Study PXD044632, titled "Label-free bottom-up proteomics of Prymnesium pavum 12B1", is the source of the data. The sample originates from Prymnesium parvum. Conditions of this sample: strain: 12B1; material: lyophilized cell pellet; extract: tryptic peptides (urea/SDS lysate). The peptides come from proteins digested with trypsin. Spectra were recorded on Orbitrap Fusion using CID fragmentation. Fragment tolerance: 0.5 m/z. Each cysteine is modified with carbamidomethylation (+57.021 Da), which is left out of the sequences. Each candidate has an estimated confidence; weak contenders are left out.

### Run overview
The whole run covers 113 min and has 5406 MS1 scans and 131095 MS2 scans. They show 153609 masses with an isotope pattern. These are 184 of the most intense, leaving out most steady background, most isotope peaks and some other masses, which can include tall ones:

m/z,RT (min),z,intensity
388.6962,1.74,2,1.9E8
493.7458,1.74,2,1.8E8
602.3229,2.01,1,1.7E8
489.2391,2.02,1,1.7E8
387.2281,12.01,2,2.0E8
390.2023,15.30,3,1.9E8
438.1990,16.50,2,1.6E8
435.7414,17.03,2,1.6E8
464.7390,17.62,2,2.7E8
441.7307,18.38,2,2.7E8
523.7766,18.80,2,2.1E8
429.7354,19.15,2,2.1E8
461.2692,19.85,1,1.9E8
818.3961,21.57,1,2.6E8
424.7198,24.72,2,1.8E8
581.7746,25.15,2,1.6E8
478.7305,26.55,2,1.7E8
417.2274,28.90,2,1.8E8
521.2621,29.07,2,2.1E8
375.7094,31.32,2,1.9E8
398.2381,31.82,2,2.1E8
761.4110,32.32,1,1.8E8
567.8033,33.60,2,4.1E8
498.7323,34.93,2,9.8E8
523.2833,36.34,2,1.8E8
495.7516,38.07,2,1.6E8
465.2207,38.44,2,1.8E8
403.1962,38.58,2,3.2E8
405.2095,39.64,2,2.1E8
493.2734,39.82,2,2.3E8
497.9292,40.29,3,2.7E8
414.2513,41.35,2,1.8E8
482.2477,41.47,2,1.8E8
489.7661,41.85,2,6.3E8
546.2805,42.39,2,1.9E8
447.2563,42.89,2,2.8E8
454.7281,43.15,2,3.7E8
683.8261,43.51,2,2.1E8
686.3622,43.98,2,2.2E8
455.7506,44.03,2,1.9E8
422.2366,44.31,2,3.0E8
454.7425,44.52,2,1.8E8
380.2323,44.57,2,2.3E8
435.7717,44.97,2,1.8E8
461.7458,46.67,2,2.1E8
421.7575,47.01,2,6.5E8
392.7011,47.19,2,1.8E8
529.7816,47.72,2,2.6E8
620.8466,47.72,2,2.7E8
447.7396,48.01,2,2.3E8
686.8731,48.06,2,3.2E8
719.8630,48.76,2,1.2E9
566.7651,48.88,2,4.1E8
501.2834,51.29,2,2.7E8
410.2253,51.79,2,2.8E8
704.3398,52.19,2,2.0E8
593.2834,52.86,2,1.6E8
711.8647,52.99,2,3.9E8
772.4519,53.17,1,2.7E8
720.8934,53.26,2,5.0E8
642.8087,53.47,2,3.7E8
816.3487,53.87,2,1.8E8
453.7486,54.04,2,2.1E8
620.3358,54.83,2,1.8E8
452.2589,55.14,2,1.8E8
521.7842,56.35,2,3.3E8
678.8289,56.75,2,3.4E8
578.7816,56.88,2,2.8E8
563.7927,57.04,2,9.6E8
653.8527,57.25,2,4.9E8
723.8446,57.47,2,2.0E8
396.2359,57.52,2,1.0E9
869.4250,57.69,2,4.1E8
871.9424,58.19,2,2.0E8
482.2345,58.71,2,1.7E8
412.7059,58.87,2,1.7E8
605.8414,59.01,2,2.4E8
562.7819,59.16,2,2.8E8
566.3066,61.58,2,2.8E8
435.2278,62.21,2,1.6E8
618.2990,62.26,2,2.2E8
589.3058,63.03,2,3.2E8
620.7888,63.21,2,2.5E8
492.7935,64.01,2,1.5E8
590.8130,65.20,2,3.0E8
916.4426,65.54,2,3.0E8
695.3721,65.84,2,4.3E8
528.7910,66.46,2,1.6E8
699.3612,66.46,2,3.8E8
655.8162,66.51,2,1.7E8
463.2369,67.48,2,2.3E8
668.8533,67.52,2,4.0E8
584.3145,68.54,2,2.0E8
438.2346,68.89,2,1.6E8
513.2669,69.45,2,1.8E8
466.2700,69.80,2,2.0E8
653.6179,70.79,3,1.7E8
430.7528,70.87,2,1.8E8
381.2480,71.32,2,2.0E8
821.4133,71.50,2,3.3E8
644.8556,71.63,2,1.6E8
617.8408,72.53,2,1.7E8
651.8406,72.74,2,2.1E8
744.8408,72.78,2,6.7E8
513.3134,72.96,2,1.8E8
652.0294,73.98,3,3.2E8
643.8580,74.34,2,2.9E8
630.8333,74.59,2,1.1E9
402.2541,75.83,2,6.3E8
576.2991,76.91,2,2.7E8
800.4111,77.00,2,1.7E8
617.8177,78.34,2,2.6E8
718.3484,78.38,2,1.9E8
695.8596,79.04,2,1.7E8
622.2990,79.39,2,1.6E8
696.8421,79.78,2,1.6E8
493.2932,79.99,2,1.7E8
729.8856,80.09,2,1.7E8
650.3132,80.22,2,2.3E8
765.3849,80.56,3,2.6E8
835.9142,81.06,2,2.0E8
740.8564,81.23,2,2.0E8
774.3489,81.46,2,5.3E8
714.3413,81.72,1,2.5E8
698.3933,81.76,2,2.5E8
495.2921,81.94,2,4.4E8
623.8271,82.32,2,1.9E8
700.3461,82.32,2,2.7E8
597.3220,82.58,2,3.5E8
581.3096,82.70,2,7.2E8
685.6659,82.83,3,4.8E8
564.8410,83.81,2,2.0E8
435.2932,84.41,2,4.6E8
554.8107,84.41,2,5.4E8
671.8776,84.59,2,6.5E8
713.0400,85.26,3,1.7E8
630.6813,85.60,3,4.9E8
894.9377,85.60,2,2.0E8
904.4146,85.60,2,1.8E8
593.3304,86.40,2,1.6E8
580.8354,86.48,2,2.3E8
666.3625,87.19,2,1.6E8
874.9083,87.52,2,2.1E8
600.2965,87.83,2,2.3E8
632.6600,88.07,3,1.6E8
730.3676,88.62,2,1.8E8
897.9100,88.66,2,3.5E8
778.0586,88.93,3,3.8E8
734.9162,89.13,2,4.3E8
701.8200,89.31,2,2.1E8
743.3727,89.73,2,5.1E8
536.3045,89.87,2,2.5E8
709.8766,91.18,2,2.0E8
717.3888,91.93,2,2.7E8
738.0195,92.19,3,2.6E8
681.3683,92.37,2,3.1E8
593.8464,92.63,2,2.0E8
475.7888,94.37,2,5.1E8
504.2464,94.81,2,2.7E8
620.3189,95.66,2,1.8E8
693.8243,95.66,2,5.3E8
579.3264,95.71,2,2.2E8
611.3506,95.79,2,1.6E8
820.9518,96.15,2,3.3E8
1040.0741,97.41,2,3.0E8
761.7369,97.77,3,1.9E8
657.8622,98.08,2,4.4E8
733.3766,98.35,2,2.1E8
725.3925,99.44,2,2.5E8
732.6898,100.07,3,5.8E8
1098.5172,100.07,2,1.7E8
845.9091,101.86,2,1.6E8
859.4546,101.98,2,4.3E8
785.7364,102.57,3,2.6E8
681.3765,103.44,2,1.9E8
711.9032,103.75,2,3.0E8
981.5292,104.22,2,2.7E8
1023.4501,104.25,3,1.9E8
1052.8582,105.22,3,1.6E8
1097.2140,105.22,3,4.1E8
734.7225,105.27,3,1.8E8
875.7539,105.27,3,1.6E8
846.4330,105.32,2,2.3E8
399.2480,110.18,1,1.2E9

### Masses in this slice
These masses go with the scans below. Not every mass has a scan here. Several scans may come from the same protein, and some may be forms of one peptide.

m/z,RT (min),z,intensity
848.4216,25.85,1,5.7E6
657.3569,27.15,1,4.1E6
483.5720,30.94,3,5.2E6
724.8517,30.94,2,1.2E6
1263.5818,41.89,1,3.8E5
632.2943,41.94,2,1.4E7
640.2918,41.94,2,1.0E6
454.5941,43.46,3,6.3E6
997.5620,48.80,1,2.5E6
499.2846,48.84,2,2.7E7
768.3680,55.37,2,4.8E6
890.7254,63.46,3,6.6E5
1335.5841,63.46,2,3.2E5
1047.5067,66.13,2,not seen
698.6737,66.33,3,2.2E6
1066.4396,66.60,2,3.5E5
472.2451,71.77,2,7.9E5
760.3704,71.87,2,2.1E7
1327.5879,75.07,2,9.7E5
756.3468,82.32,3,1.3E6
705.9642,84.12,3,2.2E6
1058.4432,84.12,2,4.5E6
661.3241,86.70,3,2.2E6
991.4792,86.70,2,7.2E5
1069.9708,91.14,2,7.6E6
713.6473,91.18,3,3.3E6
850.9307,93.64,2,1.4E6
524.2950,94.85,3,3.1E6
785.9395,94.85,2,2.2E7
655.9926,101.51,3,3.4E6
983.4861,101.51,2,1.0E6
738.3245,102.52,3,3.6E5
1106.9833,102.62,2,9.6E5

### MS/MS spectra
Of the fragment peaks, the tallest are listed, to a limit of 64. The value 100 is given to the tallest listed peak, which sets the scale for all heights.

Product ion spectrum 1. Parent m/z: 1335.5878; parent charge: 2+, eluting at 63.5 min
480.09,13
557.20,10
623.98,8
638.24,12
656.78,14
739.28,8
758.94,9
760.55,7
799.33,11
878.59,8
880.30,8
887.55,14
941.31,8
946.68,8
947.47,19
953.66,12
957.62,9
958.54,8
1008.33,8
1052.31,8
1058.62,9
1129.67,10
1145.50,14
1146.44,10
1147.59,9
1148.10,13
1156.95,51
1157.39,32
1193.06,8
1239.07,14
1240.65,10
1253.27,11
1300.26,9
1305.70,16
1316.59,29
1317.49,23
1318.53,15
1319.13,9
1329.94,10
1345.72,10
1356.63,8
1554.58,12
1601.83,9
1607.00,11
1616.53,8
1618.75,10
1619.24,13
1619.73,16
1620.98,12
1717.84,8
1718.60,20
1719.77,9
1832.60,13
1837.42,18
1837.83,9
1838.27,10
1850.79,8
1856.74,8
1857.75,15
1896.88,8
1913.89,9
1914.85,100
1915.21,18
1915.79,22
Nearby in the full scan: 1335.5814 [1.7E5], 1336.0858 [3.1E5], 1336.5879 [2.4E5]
Explained peaks: 799.33 is y(6), 946.68 is y(7), 1145.50 is y(9), 1316.59 is y(11), 1618.75 is y(14), 1717.84 is y(15), 1913.89 is y(17), 957.62 is y(17)^2+, 1008.33 is y(18)^2+, 1156.95 is y(21)^2+, 953.66 is b(10), 1601.83 is y(14)-NH3, 1896.88 is y(17)-NH3, 638.24 is b(7)-H2O, 739.28 is b(8)-H2O, 1146.44 is y(9) M+1, 1317.49 is y(11) M+1
Call: SEAAPEATPVVSSQGNAQM[Oxidation]CTFESR [0.90]

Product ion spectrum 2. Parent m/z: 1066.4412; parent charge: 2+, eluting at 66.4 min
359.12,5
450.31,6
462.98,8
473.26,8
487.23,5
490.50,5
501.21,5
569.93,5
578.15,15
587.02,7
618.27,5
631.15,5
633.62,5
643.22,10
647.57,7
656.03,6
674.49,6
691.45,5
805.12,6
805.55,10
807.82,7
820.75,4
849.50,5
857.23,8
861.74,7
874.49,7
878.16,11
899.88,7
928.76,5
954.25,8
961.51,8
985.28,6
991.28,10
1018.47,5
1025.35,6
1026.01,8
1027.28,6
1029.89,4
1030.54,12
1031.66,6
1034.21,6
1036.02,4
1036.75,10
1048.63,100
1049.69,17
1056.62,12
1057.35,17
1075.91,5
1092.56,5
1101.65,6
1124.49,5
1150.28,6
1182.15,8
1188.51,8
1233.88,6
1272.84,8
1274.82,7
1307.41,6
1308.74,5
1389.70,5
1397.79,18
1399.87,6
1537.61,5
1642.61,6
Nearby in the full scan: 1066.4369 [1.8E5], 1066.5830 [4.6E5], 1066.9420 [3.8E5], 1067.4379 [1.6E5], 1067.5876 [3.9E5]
Explained peaks: 462.98 is y(3), 578.15 is y(4), 805.55 is y(6), 991.28 is y(8), 1092.56 is y(9), 1307.41 is y(11), 807.82 is y(13)^2+, 928.76 is y(15)^2+, 1188.51 is y(10)-H2O, 501.21 is b(4)-NH3, 1124.49 is b(9)-NH3, 1537.61 is b(13)-NH3, 1057.35 is prec-H2O^2+
Call: QFLECM[Oxidation]TNTGENLDQCR [0.99]

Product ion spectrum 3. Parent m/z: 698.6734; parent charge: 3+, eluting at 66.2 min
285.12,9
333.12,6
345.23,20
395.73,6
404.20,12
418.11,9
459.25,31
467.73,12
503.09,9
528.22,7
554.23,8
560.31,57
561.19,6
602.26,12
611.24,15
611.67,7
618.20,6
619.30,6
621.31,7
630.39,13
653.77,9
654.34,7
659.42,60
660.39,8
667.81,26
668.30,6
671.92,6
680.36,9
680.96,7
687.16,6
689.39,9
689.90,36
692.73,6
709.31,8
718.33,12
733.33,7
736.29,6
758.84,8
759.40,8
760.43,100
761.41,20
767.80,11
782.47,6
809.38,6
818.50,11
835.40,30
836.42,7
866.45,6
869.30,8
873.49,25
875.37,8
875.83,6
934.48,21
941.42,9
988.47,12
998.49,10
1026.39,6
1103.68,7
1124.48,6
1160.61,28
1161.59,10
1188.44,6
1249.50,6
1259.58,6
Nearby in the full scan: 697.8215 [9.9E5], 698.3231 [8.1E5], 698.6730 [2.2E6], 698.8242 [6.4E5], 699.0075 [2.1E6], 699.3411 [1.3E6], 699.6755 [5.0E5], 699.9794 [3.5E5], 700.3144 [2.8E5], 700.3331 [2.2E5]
Explained peaks: 345.23 is y(3), 459.25 is y(4), 560.31 is y(5), 659.42 is y(6), 760.43 is y(7), 873.49 is y(8), 988.47 is y(9), 1103.68 is y(10), 1160.61 is y(11), 1259.58 is y(12), 630.39 is y(12)^2+, 680.36 is y(13)^2+, 333.12 is b(3), 736.29 is b(6), 835.40 is b(7), 418.11 is b(7)^2+, 934.48 is b(8), 467.73 is b(8)^2+, 554.23 is b(10)^2+, 611.24 is b(11)^2+, 667.81 is b(12)^2+, 767.80 is b(14)^2+, 818.50 is b(15)^2+, 875.37 is b(16)^2+, 621.31 is y(12)-H2O^2+, 602.26 is b(11)-H2O^2+, 709.31 is b(13)-H2O^2+, 758.84 is b(14)-H2O^2+, 809.38 is b(15)-H2O^2+, 866.45 is b(16)-H2O^2+, 718.33 is b(6)-H2O or b(13)^2+, 692.73 is prec-H2O^3+, 561.19 is y(5) M+1, 660.39 is y(6) M+1, 761.41 is y(7) M+1, 836.42 is b(7) M+1, 1161.59 is y(11) M+1
Call: FGKDCQVVGDDLTVTNPTK [0.99]

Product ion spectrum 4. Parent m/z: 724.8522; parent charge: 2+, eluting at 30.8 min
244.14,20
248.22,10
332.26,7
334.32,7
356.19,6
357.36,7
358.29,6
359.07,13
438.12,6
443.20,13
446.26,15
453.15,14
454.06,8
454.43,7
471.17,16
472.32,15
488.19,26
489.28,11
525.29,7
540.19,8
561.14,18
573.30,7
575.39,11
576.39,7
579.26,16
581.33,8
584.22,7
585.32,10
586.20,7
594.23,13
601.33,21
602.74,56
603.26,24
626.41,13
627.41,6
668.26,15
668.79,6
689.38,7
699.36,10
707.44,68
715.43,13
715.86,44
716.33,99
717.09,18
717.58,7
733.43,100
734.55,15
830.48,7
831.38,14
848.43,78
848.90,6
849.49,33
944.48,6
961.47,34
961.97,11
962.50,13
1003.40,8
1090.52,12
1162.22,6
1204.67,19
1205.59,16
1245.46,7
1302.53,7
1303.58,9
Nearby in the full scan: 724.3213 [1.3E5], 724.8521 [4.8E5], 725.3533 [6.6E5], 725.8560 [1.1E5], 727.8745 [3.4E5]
Explained peaks: 332.26 is y(3), 446.26 is y(4), 575.39 is y(5), 733.43 is y(7), 848.43 is y(8), 961.47 is y(9), 1090.52 is y(10), 1204.67 is y(11), 602.74 is y(11)^2+, 668.26 is y(12)^2+, 359.07 is b(3), 488.19 is b(4), 601.33 is b(5), 1003.40 is b(9), 1245.46 is b(11), 1302.53 is b(12), 830.48 is y(8)-H2O, 831.38 is y(8)-NH3, 944.48 is y(9)-NH3, 471.17 is b(4)-NH3, 584.22 is b(5)-NH3, 699.36 is b(6)-NH3, 573.30 is a(5), 715.86 is prec-H2O^2+, 489.28 is b(4) M+1, 734.55 is y(7) M+1, 1205.59 is y(11) M+1
Call: LMNEIDGTENKGK [0.99]

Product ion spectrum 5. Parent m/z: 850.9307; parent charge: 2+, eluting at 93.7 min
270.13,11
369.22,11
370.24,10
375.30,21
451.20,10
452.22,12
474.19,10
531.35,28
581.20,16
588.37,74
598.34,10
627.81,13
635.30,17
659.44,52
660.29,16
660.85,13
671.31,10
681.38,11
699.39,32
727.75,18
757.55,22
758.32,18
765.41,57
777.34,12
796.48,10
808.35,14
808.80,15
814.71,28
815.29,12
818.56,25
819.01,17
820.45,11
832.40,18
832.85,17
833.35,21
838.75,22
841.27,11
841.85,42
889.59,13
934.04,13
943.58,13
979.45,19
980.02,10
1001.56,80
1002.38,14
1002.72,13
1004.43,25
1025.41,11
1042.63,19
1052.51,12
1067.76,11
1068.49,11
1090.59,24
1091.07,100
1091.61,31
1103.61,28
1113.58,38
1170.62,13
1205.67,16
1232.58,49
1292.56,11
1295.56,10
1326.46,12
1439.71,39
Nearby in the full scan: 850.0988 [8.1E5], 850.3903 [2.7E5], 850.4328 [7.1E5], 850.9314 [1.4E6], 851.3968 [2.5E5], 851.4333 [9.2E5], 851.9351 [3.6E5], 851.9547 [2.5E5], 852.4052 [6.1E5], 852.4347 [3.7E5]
Explained peaks: 375.30 is y(3), 474.19 is y(4), 531.35 is y(5), 588.37 is y(6), 659.44 is y(7), 889.59 is y(9), 1004.43 is y(10), 1103.61 is y(11), 1232.58 is y(12), 765.41 is y(15)^2+, 370.24 is b(4), 598.34 is b(6), 943.58 is b(9), 1042.63 is b(10), 1113.58 is b(11), 1170.62 is b(12), 1439.71 is b(15), 451.20 is b(5)-H2O, 452.22 is b(5)-NH3, 581.20 is b(6)-NH3, 1025.41 is b(10)-NH3, 841.85 is prec-H2O^2+, 660.29 is y(7) M+1
Call: GNPTVEVDMVAGGVLSR [0.99]

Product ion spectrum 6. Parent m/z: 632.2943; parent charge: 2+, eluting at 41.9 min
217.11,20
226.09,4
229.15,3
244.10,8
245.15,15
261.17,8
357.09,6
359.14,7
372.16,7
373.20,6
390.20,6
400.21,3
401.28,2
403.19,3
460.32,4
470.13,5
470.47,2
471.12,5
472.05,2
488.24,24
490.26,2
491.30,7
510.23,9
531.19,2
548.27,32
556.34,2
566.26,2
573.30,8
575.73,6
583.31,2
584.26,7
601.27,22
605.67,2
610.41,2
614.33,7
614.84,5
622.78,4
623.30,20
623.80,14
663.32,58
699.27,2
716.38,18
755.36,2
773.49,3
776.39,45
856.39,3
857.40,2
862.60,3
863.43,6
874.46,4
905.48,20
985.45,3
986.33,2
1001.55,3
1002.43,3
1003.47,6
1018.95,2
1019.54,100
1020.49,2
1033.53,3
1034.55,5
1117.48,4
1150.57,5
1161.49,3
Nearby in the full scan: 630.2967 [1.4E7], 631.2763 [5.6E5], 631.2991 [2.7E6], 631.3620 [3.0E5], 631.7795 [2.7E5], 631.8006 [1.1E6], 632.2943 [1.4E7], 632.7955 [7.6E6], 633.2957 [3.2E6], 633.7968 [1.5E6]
Relative to scan 4, this peptide measures about 185.12 Da lighter. Shared peaks include scan 4's b(3), b(4), b(5) and b(9). Moved by the same mass: scan 4's b(12) to 1117.48 (b(10) here), y(4) to 261.17 (y(2) here), y(5) to 390.20 (y(3) here), y(7) to 548.27 (y(5) here), y(8) to 663.32 (y(6) here).
Explained peaks: 261.17 is y(2), 390.20 is y(3), 491.30 is y(4), 548.27 is y(5), 663.32 is y(6), 776.39 is y(7), 905.48 is y(8), 1019.54 is y(9), 510.23 is y(9)^2+, 1150.57 is y(10), 575.73 is y(10)^2+, 245.15 is b(2), 359.14 is b(3), 488.24 is b(4), 601.27 is b(5), 716.38 is b(6), 773.49 is b(7), 874.46 is b(8), 1003.47 is b(9), 1117.48 is b(10), 244.10 is y(2)-NH3, 372.16 is y(3)-H2O, 531.19 is y(5)-NH3, 1001.55 is y(9)-H2O, 470.13 is b(4)-H2O, 471.12 is b(4)-NH3, 583.31 is b(5)-H2O, 584.26 is b(5)-NH3, 699.27 is b(6)-NH3, 755.36 is b(7)-H2O, 856.39 is b(8)-H2O, 985.45 is b(9)-H2O, 217.11 is a(2), 460.32 is a(4), 573.30 is a(5), 623.30 is prec-H2O^2+, 472.05 is b(4)-NH3 M+1, 1020.49 is y(9) M+1
Call: LMNEIDGTENK [0.99]

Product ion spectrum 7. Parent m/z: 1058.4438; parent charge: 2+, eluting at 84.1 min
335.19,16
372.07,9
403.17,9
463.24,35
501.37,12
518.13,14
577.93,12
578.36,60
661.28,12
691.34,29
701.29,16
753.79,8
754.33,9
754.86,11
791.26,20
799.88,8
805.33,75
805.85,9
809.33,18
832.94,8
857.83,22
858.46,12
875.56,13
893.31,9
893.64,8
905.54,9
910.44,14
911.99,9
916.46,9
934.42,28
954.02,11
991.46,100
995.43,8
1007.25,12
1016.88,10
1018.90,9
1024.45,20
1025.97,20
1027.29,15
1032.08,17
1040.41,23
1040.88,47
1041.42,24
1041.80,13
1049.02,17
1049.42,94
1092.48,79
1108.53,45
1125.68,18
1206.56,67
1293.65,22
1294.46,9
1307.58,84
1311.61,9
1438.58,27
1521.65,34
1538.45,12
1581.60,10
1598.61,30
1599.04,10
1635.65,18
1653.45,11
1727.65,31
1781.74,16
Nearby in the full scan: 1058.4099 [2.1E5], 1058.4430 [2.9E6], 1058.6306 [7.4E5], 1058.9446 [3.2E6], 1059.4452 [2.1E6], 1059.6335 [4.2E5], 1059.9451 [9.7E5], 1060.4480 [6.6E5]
Compared with scan 2, the neutral mass is about 15.99 Da lighter. The peaks in common include that scan's y(3), y(4), y(6), y(8), y(9) and y(11). Shifted by that mass, divided by the ion's charge: scan 2's y(13)^2+ to 799.88.
Explained peaks: 335.19 is y(2), 463.24 is y(3), 578.36 is y(4), 691.34 is y(5), 805.33 is y(6), 934.42 is y(7), 991.46 is y(8), 1092.48 is y(9), 1206.56 is y(10), 1307.58 is y(11), 1438.58 is y(12), 1598.61 is y(13), 799.88 is y(13)^2+, 1727.65 is y(14), 518.13 is b(4), 809.33 is b(6), 910.44 is b(7), 1024.45 is b(8), 1311.61 is b(11), 1781.74 is b(15), 916.46 is y(7)-H2O, 1581.60 is y(13)-NH3, 501.37 is b(4)-NH3, 661.28 is b(5)-NH3, 791.26 is b(6)-H2O, 893.31 is b(7)-NH3, 1521.65 is b(13)-NH3, 1635.65 is b(14)-H2O, 1049.42 is prec-H2O^2+
Call: QFLECMTNTGENLDQCR [0.99]

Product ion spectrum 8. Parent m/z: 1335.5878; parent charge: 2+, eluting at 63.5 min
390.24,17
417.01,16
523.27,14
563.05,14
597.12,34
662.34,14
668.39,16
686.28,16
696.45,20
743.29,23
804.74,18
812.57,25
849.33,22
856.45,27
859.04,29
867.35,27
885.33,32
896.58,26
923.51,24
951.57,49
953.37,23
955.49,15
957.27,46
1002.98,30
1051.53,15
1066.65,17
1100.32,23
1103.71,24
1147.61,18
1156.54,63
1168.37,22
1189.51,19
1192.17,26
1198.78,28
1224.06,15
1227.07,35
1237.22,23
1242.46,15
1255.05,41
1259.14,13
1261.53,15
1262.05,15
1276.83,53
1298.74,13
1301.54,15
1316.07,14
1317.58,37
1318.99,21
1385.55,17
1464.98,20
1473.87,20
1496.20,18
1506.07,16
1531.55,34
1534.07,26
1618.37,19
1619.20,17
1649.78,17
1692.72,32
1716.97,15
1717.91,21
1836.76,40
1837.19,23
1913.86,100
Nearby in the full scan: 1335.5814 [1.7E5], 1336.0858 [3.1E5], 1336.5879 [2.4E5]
The same precursor as scan 1 and at about the same time. The peaks in common include scan 1's b(10), y(15), y(17), y(17)^2+ and y(21)^2+.
Explained peaks: 1531.55 is y(13), 1717.91 is y(15), 1913.86 is y(17), 957.27 is y(17)^2+, 1156.54 is y(21)^2+, 1192.17 is y(22)^2+, 953.37 is b(10), 1242.46 is y(10)-NH3
Call: SEAAPEATPVVSSQGNAQM[Oxidation]CTFESR [0.90]

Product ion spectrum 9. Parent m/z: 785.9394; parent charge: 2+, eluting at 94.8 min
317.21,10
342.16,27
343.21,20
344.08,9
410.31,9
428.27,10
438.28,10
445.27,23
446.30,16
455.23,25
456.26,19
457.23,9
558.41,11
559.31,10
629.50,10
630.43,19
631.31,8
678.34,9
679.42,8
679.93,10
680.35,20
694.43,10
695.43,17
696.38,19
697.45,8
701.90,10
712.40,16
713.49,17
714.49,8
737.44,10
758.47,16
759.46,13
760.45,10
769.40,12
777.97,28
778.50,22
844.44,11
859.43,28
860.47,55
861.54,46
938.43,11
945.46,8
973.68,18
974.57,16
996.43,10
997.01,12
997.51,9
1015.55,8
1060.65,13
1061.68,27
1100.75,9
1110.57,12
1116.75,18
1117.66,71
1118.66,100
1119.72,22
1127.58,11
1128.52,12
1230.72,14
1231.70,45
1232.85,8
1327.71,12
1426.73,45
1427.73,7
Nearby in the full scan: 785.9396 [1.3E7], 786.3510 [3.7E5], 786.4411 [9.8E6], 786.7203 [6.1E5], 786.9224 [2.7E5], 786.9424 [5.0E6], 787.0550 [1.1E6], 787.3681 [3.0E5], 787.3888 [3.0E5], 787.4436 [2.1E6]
Explained peaks: 317.21 is y(3), 445.27 is y(4), 558.41 is y(5), 629.50 is y(6), 758.47 is y(7), 859.43 is y(8), 1116.75 is y(11), 342.16 is b(3), 455.23 is b(4), 712.40 is b(7), 428.27 is y(4)-NH3, 438.28 is b(4)-NH3, 694.43 is b(7)-H2O, 695.43 is b(7)-NH3, 996.43 is b(10)-NH3
Call: VNQIGSITEAIQAVK [0.99]

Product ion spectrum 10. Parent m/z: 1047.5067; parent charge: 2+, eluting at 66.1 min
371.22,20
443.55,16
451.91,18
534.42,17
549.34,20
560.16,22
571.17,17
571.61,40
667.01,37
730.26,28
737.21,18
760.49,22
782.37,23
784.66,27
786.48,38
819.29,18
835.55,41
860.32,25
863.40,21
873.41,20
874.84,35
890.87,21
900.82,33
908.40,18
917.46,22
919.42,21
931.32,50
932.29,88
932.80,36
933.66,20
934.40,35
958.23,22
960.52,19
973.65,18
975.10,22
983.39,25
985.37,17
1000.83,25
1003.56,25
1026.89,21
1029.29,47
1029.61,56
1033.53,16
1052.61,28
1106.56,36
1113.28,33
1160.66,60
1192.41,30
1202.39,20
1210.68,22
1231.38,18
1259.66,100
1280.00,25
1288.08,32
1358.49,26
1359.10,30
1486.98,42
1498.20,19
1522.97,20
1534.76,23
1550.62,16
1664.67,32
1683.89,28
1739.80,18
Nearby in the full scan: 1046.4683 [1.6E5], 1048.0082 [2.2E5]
Same neutral mass as scan 3, at another charge and at about the same time. Recurring here: scan 3's b(7), b(8), y(5), y(7), y(8), y(11) and y(12).
Explained peaks: 560.16 is y(5), 760.49 is y(7), 873.41 is y(8), 1160.66 is y(11), 1259.66 is y(12), 1359.10 is y(13), 1486.98 is y(14), 835.55 is b(7), 934.40 is b(8), 1106.56 is b(10), 1534.76 is b(14), 917.46 is b(8)-NH3, 973.65 is b(9)-H2O
Call: FGKDCQVVGDDLTVTNPTK [0.99]

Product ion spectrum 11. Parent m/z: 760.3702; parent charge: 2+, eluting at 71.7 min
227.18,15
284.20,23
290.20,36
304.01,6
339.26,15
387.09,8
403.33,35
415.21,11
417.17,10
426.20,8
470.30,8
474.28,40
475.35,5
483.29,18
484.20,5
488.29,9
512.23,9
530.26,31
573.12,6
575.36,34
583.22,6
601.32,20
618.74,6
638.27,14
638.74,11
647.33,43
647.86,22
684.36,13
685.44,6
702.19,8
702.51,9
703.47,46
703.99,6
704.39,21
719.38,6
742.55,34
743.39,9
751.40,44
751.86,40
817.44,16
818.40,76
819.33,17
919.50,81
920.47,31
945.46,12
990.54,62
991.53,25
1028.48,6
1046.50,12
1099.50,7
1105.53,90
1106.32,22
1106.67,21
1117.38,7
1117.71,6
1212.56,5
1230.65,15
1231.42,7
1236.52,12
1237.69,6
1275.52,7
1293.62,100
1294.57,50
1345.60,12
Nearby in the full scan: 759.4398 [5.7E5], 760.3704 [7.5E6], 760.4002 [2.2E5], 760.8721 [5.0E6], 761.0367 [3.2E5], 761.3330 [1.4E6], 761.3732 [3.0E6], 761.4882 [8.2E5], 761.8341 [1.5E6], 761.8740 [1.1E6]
Explained peaks: 290.20 is y(2), 403.33 is y(3), 474.28 is y(4), 575.36 is y(5), 703.47 is y(6), 818.40 is y(7), 919.50 is y(8), 990.54 is y(9), 1105.53 is y(10), 1236.52 is y(11), 618.74 is y(11)^2+, 1293.62 is y(12), 647.33 is y(12)^2+, 703.99 is y(13)^2+, 227.18 is b(2), 284.20 is b(3), 415.21 is b(4), 530.26 is b(5), 601.32 is b(6), 702.51 is b(7), 817.44 is b(8), 945.46 is b(9), 1046.50 is b(10), 1117.71 is b(11), 1230.65 is b(12), 1345.60 is b(13), 1275.52 is y(12)-H2O, 512.23 is b(5)-H2O, 583.22 is b(6)-H2O, 684.36 is b(7)-H2O, 1028.48 is b(10)-H2O, 1099.50 is b(11)-H2O, 1212.56 is b(12)-H2O, 751.40 is prec-H2O^2+, 475.35 is y(4) M+1, 819.33 is y(7) M+1, 920.47 is y(8) M+1, 991.53 is y(9) M+1, 1237.69 is y(11) M+1, 1294.57 is y(12) M+1
Call: LIGMDATDQTAIDR [0.99]

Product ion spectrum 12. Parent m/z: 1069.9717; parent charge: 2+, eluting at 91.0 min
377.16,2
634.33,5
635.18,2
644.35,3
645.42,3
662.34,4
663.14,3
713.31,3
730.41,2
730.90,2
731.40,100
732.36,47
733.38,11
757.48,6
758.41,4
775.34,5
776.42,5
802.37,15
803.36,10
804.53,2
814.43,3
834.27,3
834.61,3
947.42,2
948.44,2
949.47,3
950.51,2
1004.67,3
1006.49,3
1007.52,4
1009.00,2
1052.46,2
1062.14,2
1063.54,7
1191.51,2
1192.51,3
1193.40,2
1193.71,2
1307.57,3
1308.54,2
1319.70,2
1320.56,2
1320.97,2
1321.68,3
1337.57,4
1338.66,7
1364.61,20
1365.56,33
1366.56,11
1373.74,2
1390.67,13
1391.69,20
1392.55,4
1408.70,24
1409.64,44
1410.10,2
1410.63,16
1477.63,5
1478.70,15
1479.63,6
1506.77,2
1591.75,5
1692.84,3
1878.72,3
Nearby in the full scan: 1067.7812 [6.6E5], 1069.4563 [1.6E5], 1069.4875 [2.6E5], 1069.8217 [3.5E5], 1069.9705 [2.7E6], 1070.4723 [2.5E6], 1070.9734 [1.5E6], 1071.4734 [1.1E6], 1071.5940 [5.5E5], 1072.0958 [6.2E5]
Explained peaks: 731.40 is y(6), 802.37 is y(7), 949.47 is y(8), 1006.49 is y(9), 1063.54 is y(10), 1192.51 is y(11), 1307.57 is y(12), 1364.61 is y(13), 1477.63 is y(14), 662.34 is b(7), 775.34 is b(8), 947.42 is b(10), 1337.57 is b(14), 1408.70 is b(15), 713.31 is y(6)-H2O, 644.35 is b(7)-H2O, 757.48 is b(8)-H2O, 814.43 is b(9)-H2O, 1319.70 is b(14)-H2O, 1390.67 is b(15)-H2O, 1391.69 is b(15)-NH3, 732.36 is y(6) M+1, 1193.40 is y(11) M+1, 1308.54 is y(12) M+1, 1392.55 is b(15)-NH3 M+1
Call: FGGDATLIGDEGGFAPPCDSR [0.99]

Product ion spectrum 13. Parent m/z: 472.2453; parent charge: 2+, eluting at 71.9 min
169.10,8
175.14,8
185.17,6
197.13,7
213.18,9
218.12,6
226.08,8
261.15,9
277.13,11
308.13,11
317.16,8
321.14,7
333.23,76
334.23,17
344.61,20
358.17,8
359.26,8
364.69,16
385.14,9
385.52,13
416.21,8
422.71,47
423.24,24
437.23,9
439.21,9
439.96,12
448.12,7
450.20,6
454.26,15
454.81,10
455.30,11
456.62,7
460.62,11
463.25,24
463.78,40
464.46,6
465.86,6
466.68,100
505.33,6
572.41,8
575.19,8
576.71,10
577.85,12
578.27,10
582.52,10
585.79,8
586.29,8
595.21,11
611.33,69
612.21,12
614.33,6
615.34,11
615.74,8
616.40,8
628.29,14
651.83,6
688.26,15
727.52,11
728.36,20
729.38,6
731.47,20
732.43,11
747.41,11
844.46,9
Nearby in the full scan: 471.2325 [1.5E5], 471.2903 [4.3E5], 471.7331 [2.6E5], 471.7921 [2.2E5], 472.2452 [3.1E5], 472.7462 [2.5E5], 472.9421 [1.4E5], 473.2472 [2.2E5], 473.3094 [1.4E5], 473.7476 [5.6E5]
Explained peaks: 333.23 is y(2), 448.12 is y(3), 505.33 is y(4), 747.41 is y(6), 844.46 is y(7), 422.71 is y(7)^2+, 197.13 is b(2), 439.21 is b(4), 611.33 is b(6), 308.13 is b(3)-H2O, 169.10 is a(2), 463.25 is prec-H2O^2+, 612.21 is b(6) M+1
Call: VPELGDWK [0.65]; something unlisted [0.35]

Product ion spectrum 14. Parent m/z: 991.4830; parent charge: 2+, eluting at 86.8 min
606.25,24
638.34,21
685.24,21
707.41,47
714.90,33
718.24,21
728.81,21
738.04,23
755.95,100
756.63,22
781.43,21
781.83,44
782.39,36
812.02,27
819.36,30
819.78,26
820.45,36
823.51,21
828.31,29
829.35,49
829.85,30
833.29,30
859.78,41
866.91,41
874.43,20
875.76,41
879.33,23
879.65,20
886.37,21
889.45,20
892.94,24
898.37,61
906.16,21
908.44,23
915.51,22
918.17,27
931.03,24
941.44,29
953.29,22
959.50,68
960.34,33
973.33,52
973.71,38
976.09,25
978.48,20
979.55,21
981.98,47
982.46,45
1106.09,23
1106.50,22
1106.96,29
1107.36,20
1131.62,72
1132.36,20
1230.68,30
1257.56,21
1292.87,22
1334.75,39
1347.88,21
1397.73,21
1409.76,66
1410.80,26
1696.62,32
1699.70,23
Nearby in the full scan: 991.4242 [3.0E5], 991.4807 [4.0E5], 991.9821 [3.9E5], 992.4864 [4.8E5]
Explained peaks: 973.33 is y(8), 1131.62 is y(10), 1230.68 is y(11), 908.44 is b(9), 833.29 is b(8)-H2O, 823.51 is a(8), 982.46 is prec-H2O^2+
Call: SFAEGM[Oxidation]LVGTEVYHNLAK [0.90]

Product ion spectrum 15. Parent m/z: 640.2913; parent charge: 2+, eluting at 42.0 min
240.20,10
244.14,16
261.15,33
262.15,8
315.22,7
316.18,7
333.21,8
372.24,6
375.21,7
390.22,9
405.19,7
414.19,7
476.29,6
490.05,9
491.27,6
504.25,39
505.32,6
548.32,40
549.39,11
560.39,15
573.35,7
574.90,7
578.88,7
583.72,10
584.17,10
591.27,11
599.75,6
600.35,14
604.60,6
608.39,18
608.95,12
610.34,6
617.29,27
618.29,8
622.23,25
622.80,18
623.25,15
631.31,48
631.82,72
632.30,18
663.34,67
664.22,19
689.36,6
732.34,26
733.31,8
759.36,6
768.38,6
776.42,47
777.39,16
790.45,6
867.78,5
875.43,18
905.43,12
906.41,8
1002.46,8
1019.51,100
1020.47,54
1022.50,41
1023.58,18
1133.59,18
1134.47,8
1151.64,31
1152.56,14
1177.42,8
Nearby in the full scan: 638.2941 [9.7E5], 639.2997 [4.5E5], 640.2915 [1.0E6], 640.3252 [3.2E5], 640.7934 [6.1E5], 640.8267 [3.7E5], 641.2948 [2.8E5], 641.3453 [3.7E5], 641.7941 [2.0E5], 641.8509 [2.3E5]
Compared with scan 6, the neutral mass is about 15.99 Da heavier. Shared peaks include that scan's y(3), y(4), y(5), y(6), y(7), y(8) and y(9). Moved by the same mass: that scan's b(3) to 375.21, b(4) to 504.25, b(5) to 617.29, b(6) to 732.34, b(10) to 1133.59.
Explained peaks: 390.22 is y(3), 491.27 is y(4), 548.32 is y(5), 663.34 is y(6), 776.42 is y(7), 905.43 is y(8), 1019.51 is y(9), 583.72 is y(10)^2+, 375.21 is b(3), 504.25 is b(4), 617.29 is b(5), 732.34 is b(6), 1133.59 is b(10), 372.24 is y(3)-H2O, 759.36 is y(7)-NH3, 600.35 is b(5)-NH3, 476.29 is a(4), 244.14 is y(2)-NH3 or b(2)-NH3, 261.15 is y(2) or b(2), 1002.46 is b(9)-NH3 or y(9)-NH3, 631.31 is prec-H2O^2+, 505.32 is b(4) M+1, 549.39 is y(5) M+1, 618.29 is b(5) M+1, 664.22 is y(6) M+1, 733.31 is b(6) M+1, 777.39 is y(7) M+1, 906.41 is y(8) M+1, 1020.47 is y(9) M+1, 1134.47 is b(10) M+1
Call: LM[Oxidation]NEIDGTENK [0.99]

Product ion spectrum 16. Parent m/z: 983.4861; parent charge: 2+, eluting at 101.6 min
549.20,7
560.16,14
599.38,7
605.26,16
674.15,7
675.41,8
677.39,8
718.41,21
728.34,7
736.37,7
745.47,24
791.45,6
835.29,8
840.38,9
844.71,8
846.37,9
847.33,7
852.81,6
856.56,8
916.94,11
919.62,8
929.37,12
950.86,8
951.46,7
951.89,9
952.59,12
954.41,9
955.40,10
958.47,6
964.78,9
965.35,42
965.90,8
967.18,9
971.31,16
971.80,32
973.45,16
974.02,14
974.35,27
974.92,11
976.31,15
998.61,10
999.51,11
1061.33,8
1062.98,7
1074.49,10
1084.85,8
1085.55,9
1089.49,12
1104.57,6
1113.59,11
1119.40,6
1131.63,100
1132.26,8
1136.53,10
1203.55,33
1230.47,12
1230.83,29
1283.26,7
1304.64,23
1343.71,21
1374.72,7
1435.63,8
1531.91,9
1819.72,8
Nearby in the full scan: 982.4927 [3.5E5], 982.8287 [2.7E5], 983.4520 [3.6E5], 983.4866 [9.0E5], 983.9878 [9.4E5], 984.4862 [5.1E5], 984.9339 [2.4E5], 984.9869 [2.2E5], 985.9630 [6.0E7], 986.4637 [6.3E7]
Compared with scan 14, the neutral mass is about 15.99 Da lighter. Shared peaks include that scan's y(8), y(10) and y(11).
Explained peaks: 745.47 is y(6), 844.71 is y(7), 973.45 is y(8), 1074.49 is y(9), 1131.63 is y(10), 1230.83 is y(11), 1343.71 is y(12), 1531.91 is y(14), 736.37 is b(7), 835.29 is b(8), 1819.72 is b(17), 728.34 is y(6)-NH3, 1113.59 is y(10)-H2O, 605.26 is b(6)-H2O, 718.41 is b(7)-H2O, 1104.57 is b(11)-H2O, 1203.55 is b(12)-H2O, 974.35 is prec-H2O^2+
Call: SFAEGMLVGTEVYHNLAK [0.99]

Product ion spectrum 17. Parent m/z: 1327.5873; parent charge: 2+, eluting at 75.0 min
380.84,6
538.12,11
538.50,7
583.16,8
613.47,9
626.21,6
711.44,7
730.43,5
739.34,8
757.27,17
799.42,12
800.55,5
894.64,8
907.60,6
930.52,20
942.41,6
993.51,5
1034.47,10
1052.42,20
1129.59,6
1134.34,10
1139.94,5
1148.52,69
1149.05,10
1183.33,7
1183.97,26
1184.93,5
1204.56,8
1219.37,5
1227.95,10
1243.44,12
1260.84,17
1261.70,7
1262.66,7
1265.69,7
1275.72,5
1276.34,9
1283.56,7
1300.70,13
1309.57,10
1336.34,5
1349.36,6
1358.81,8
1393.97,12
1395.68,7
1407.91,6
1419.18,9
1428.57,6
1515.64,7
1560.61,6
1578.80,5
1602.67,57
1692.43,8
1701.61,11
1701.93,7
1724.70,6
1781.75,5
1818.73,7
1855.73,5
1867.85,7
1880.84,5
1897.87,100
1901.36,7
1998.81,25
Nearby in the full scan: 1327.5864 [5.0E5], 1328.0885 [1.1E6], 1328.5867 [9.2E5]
Relative to scan 1, this peptide measures about 16.00 Da lighter. Recurring here: scan 1's y(6). Shifted by that mass: scan 1's y(7) to 930.52, y(9) to 1129.59, y(11) to 1300.70, y(14) to 1602.67, y(15) to 1701.61.
Explained peaks: 538.12 is y(4), 799.42 is y(6), 930.52 is y(7), 1129.59 is y(9), 1243.44 is y(10), 1300.70 is y(11), 1428.57 is y(12), 1515.64 is y(13), 1602.67 is y(14), 1701.61 is y(15), 1897.87 is y(17), 1998.81 is y(18), 1148.52 is y(21)^2+, 1183.97 is y(22)^2+, 757.27 is b(8), 1052.42 is b(11), 1724.70 is b(18), 1855.73 is b(19), 1283.56 is y(11)-NH3, 1880.84 is y(17)-NH3, 739.34 is b(8)-H2O, 1034.47 is b(11)-H2O, 1578.80 is b(17)-H2O, 800.55 is y(6) M+1
Call: SEAAPEATPVVSSQGNAQMCTFESR [0.99]

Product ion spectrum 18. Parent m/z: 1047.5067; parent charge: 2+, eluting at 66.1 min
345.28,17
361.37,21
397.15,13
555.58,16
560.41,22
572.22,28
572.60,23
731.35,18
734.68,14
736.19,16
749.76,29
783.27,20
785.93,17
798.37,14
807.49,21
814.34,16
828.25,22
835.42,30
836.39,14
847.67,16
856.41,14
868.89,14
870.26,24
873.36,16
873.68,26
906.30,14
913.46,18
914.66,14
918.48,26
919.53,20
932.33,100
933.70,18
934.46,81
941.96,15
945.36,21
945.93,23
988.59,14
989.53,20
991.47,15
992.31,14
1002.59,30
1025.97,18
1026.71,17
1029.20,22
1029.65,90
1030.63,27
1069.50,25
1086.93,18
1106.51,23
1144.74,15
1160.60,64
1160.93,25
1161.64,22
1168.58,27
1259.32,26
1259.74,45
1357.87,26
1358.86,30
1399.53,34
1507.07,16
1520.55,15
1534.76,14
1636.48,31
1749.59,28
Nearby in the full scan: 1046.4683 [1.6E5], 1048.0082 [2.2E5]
Same precursor as scan 10 and at about the same time. Recurring here: that scan's b(8), b(10), b(14), y(5), y(8), y(11), y(12) and y(13).
Explained peaks: 345.28 is y(3), 560.41 is y(5), 873.68 is y(8), 988.59 is y(9), 1160.60 is y(11), 1259.74 is y(12), 1358.86 is y(13), 736.19 is b(6), 835.42 is b(7), 934.46 is b(8), 991.47 is b(9), 1106.51 is b(10), 1534.76 is b(14), 856.41 is y(8)-NH3, 807.49 is a(7), 836.39 is b(7) M+1
Call: FGKDCQVVGDDLTVTNPTK [0.99]

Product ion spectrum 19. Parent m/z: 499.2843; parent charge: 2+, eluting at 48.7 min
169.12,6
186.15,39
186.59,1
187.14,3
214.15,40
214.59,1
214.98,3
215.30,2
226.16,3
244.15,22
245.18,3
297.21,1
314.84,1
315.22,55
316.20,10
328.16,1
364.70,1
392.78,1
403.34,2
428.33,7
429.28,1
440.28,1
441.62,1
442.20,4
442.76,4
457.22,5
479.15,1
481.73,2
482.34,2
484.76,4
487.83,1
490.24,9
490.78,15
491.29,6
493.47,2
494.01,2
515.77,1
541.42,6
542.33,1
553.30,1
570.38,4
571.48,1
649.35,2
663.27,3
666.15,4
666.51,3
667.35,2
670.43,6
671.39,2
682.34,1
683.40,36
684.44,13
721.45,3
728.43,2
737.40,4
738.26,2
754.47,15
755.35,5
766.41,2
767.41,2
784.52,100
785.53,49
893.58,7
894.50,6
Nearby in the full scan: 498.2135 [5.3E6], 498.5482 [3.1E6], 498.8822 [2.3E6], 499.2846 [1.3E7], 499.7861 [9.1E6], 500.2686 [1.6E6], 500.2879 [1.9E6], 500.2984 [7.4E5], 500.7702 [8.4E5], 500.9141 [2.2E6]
Explained peaks: 244.15 is y(2), 315.22 is y(3), 428.33 is y(4), 541.42 is y(5), 670.43 is y(6), 784.52 is y(7), 214.15 is b(2), 457.22 is b(4), 570.38 is b(5), 683.40 is b(6), 754.47 is b(7), 226.16 is y(2)-H2O, 737.40 is b(7)-NH3, 186.15 is a(2), 490.24 is prec-H2O^2+, 571.48 is b(5) M+1, 671.39 is y(6) M+1, 684.44 is b(6) M+1, 738.26 is b(7)-NH3 M+1, 755.35 is b(7) M+1, 785.53 is y(7) M+1
Call: NVNELIAPK [0.99]

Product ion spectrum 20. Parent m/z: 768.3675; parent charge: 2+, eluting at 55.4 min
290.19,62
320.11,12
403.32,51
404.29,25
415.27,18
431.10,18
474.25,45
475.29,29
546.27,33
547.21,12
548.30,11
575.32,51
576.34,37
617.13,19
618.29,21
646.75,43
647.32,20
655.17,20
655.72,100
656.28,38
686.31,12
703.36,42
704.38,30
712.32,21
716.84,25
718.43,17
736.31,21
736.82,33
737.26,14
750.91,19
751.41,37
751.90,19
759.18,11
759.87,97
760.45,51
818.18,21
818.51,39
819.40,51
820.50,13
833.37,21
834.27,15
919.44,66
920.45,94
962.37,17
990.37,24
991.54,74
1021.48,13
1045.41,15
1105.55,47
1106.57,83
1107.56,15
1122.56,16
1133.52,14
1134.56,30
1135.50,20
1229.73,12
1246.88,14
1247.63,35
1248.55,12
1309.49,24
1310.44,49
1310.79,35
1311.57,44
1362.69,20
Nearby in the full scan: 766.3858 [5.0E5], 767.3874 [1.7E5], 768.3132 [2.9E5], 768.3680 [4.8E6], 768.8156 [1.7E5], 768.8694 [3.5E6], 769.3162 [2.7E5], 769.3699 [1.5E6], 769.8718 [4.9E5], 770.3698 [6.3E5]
Against scan 11, the neutral mass is about 15.99 Da heavier. Recurring here: that scan's y(3), y(4), y(5), y(6), y(7), y(8), y(9) and y(10). Moved by the same mass: that scan's b(4) to 431.10, b(5) to 546.27, b(7) to 718.43, b(8) to 833.37, b(11) to 1133.52.
Explained peaks: 290.19 is y(2), 403.32 is y(3), 474.25 is y(4), 575.32 is y(5), 703.36 is y(6), 818.51 is y(7), 919.44 is y(8), 990.37 is y(9), 1105.55 is y(10), 1309.49 is y(12), 712.32 is y(13)^2+, 431.10 is b(4), 546.27 is b(5), 718.43 is b(7), 833.37 is b(8), 1133.52 is b(11), 686.31 is y(6)-NH3, 1045.41 is b(10)-NH3, 759.87 is prec-H2O^2+, 547.21 is b(5) M+1
Call: LIGM[Oxidation]DATDQTAIDR [0.99]

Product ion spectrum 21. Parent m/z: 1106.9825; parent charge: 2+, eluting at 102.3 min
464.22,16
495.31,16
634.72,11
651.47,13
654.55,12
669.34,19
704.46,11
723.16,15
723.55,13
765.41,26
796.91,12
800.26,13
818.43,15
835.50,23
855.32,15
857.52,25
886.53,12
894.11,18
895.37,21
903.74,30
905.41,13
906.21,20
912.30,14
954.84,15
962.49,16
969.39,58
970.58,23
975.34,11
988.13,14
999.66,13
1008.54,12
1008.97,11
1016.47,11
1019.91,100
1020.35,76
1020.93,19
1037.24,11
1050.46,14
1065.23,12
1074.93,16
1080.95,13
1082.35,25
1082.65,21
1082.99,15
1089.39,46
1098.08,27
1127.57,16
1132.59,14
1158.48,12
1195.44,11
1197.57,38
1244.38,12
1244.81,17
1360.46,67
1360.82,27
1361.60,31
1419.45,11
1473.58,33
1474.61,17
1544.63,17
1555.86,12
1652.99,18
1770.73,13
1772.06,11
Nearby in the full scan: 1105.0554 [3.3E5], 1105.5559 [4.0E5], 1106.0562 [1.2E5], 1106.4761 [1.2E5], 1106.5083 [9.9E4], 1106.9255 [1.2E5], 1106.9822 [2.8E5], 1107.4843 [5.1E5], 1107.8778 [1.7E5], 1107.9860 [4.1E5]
Explained peaks: 464.22 is y(4), 765.41 is y(6), 912.30 is y(7), 969.39 is y(8), 1082.35 is y(9), 1197.57 is y(10), 1360.46 is y(11), 1473.58 is y(12), 1544.63 is y(13), 1770.73 is y(15), 1019.91 is y(18)^2+, 669.34 is b(7), 1016.47 is b(10), 895.37 is y(7)-NH3, 723.16 is b(8)-NH3, 835.50 is b(9)-H2O, 1098.08 is prec-H2O^2+, 970.58 is y(8) M+1, 1474.61 is y(12) M+1
Call: SSPNGPEALYDLGM[Oxidation]WDTESK [0.99]

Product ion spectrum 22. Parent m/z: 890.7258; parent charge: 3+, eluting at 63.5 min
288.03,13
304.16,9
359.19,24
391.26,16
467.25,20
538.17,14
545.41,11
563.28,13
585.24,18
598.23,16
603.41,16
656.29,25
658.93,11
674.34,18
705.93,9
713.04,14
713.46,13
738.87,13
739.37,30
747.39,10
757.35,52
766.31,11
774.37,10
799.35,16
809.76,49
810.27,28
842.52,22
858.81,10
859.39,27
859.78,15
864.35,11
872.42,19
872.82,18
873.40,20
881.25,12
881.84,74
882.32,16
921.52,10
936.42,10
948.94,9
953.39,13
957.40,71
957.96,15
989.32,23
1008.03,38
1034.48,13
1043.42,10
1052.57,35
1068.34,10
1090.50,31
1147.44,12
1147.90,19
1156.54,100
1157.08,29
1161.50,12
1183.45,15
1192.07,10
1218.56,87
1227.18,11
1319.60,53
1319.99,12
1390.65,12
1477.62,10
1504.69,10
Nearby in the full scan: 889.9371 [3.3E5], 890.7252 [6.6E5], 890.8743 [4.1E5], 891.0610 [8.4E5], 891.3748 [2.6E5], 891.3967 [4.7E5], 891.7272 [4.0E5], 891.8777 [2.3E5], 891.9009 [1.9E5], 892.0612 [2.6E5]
The same neutral mass as scan 1, at another charge and at about the same time. The peaks in common include that scan's b(10), y(6), y(17)^2+, y(18)^2+ and y(21)^2+.
Explained peaks: 391.26 is y(3), 799.35 is y(6), 658.93 is y(11)^2+, 766.31 is y(13)^2+, 809.76 is y(14)^2+, 859.39 is y(15)^2+, 957.40 is y(17)^2+, 1008.03 is y(18)^2+, 1043.42 is y(19)^2+, 1156.54 is y(21)^2+, 1192.07 is y(22)^2+, 288.03 is b(3), 359.19 is b(4), 585.24 is b(6), 656.29 is b(7), 757.35 is b(8), 953.39 is b(10), 1052.57 is b(11), 936.42 is b(19)^2+, 1218.56 is y(23)-H2O^2+, 739.37 is b(8)-H2O, 538.17 is y(4) or y(8)^2+, 1034.48 is b(11)-H2O or y(19)-H2O^2+
Call: SEAAPEATPVVSSQGNAQM[Oxidation]CTFESR [0.99]

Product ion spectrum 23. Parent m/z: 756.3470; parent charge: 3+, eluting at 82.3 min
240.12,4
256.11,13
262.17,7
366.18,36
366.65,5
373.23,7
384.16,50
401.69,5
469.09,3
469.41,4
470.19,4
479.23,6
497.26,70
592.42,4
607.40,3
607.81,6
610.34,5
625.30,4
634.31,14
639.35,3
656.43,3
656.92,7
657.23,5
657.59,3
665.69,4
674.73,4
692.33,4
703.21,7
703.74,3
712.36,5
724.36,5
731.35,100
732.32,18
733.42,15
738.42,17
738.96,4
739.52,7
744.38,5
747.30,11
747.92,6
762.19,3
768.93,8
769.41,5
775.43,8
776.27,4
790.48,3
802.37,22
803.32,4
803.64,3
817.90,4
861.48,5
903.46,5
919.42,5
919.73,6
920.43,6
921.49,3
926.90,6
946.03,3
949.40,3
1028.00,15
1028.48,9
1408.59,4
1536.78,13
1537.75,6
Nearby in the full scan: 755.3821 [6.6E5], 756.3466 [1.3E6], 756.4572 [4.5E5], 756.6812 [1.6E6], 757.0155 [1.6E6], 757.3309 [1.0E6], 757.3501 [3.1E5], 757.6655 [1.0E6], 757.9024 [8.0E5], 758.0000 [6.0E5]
Compared with scan 12, this peptide measures about 128.09 Da heavier. Recurring here: that scan's y(6), y(7) and y(8). Moved by the same mass: that scan's b(7) to 790.48 (b(8) here), b(8) to 903.46 (b(9) here), b(15) to 1536.78 (b(16) here).
Explained peaks: 262.17 is y(2), 634.31 is y(5), 731.35 is y(6), 366.18 is y(6)^2+, 802.37 is y(7), 401.69 is y(7)^2+, 949.40 is y(8), 790.48 is b(8), 903.46 is b(9), 1536.78 is b(16), 768.93 is b(16)^2+, 946.03 is b(19)^2+, 373.23 is b(4)-NH3, 724.36 is b(15)-H2O^2+, 732.32 is y(6) M+1, 803.32 is y(7) M+1, 1537.75 is b(16) M+1
Call: KFGGDATLIGDEGGFAPPCDSR [0.90]

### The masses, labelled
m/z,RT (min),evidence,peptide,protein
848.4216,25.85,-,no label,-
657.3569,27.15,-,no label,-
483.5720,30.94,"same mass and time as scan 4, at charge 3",LMNEIDGTENKGK,phosphopyruvate hydratase (A0AB34JN10)
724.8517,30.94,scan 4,LMNEIDGTENKGK,phosphopyruvate hydratase (A0AB34JN10)
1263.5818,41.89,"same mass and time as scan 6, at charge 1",LMNEIDGTENK,phosphopyruvate hydratase (A0AB34JN10)
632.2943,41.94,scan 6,LMNEIDGTENK,phosphopyruvate hydratase (A0AB34JN10)
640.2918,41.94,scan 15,LM[Oxidation]NEIDGTENK,phosphopyruvate hydratase (A0AB34JN10)
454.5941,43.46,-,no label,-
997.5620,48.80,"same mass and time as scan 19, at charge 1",NVNELIAPK,phosphopyruvate hydratase (A0AB34JN10)
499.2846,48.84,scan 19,NVNELIAPK,phosphopyruvate hydratase (A0AB34JN10)
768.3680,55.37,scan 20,LIGM[Oxidation]DATDQTAIDR,phosphopyruvate hydratase (A0AB34JN10)
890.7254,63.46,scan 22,SEAAPEATPVVSSQGNAQM[Oxidation]CTFESR,CHCH domain-containing protein (A0AB34IUC2)
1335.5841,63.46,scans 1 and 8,SEAAPEATPVVSSQGNAQM[Oxidation]CTFESR,CHCH domain-containing protein (A0AB34IUC2)
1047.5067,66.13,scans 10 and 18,FGKDCQVVGDDLTVTNPTK,phosphopyruvate hydratase (A0AB34JN10)
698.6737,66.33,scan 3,FGKDCQVVGDDLTVTNPTK,phosphopyruvate hydratase (A0AB34JN10)
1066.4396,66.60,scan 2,QFLECM[Oxidation]TNTGENLDQCR,CHCH domain-containing protein (A0AB34IUC2)
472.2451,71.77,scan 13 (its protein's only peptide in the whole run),VPELGDWK (uncertain),"FIST C-domain domain-containing protein (A0AB34K4T0), if the peptide is right (rests on one peptide)"
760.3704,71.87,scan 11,LIGMDATDQTAIDR,phosphopyruvate hydratase (A0AB34JN10)
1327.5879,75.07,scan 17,SEAAPEATPVVSSQGNAQMCTFESR,CHCH domain-containing protein (A0AB34IUC2)
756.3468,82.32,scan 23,KFGGDATLIGDEGGFAPPCDSR,phosphopyruvate hydratase (A0AB34JN10)
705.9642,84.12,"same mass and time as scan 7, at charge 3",QFLECMTNTGENLDQCR,CHCH domain-containing protein (A0AB34IUC2)
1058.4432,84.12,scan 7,QFLECMTNTGENLDQCR,CHCH domain-containing protein (A0AB34IUC2)
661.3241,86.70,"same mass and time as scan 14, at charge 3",SFAEGM[Oxidation]LVGTEVYHNLAK,phosphopyruvate hydratase (A0AB34JN10)
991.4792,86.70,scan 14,SFAEGM[Oxidation]LVGTEVYHNLAK,phosphopyruvate hydratase (A0AB34JN10)
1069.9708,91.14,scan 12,FGGDATLIGDEGGFAPPCDSR,phosphopyruvate hydratase (A0AB34JN10)
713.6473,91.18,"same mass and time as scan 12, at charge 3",FGGDATLIGDEGGFAPPCDSR,phosphopyruvate hydratase (A0AB34JN10)
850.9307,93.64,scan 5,GNPTVEVDMVAGGVLSR,phosphopyruvate hydratase (A0AB34JN10)
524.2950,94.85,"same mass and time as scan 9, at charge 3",VNQIGSITEAIQAVK,phosphopyruvate hydratase (A0AB34JN10)
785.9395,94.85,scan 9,VNQIGSITEAIQAVK,phosphopyruvate hydratase (A0AB34JN10)
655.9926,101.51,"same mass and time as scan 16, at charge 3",SFAEGMLVGTEVYHNLAK,phosphopyruvate hydratase (A0AB34JN10)
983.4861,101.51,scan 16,SFAEGMLVGTEVYHNLAK,phosphopyruvate hydratase (A0AB34JN10)
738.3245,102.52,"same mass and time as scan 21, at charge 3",SSPNGPEALYDLGM[Oxidation]WDTESK,phosphopyruvate hydratase (A0AB34JN10)
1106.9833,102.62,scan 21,SSPNGPEALYDLGM[Oxidation]WDTESK,phosphopyruvate hydratase (A0AB34JN10)

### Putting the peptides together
- Scans 1, 2, 7, 8, 17 and 22: 2 peptides of CHCH domain-containing protein (AB1Y20_008365, A0AB34IUC2). These scans cover residues 81-122 of its 136 residues.
- Scans 3, 4, 5, 6, 9, 10, 11, 12, 14, 15, 16, 18, 19, 20, 21 and 23: 11 peptides of phosphopyruvate hydratase (AB1Y20_018070, A0AB34JN10). These scans cover residues 90-106, 141-176, 248-265, 270-291, 325-344, 386-404 and 421-435 of its 512 residues.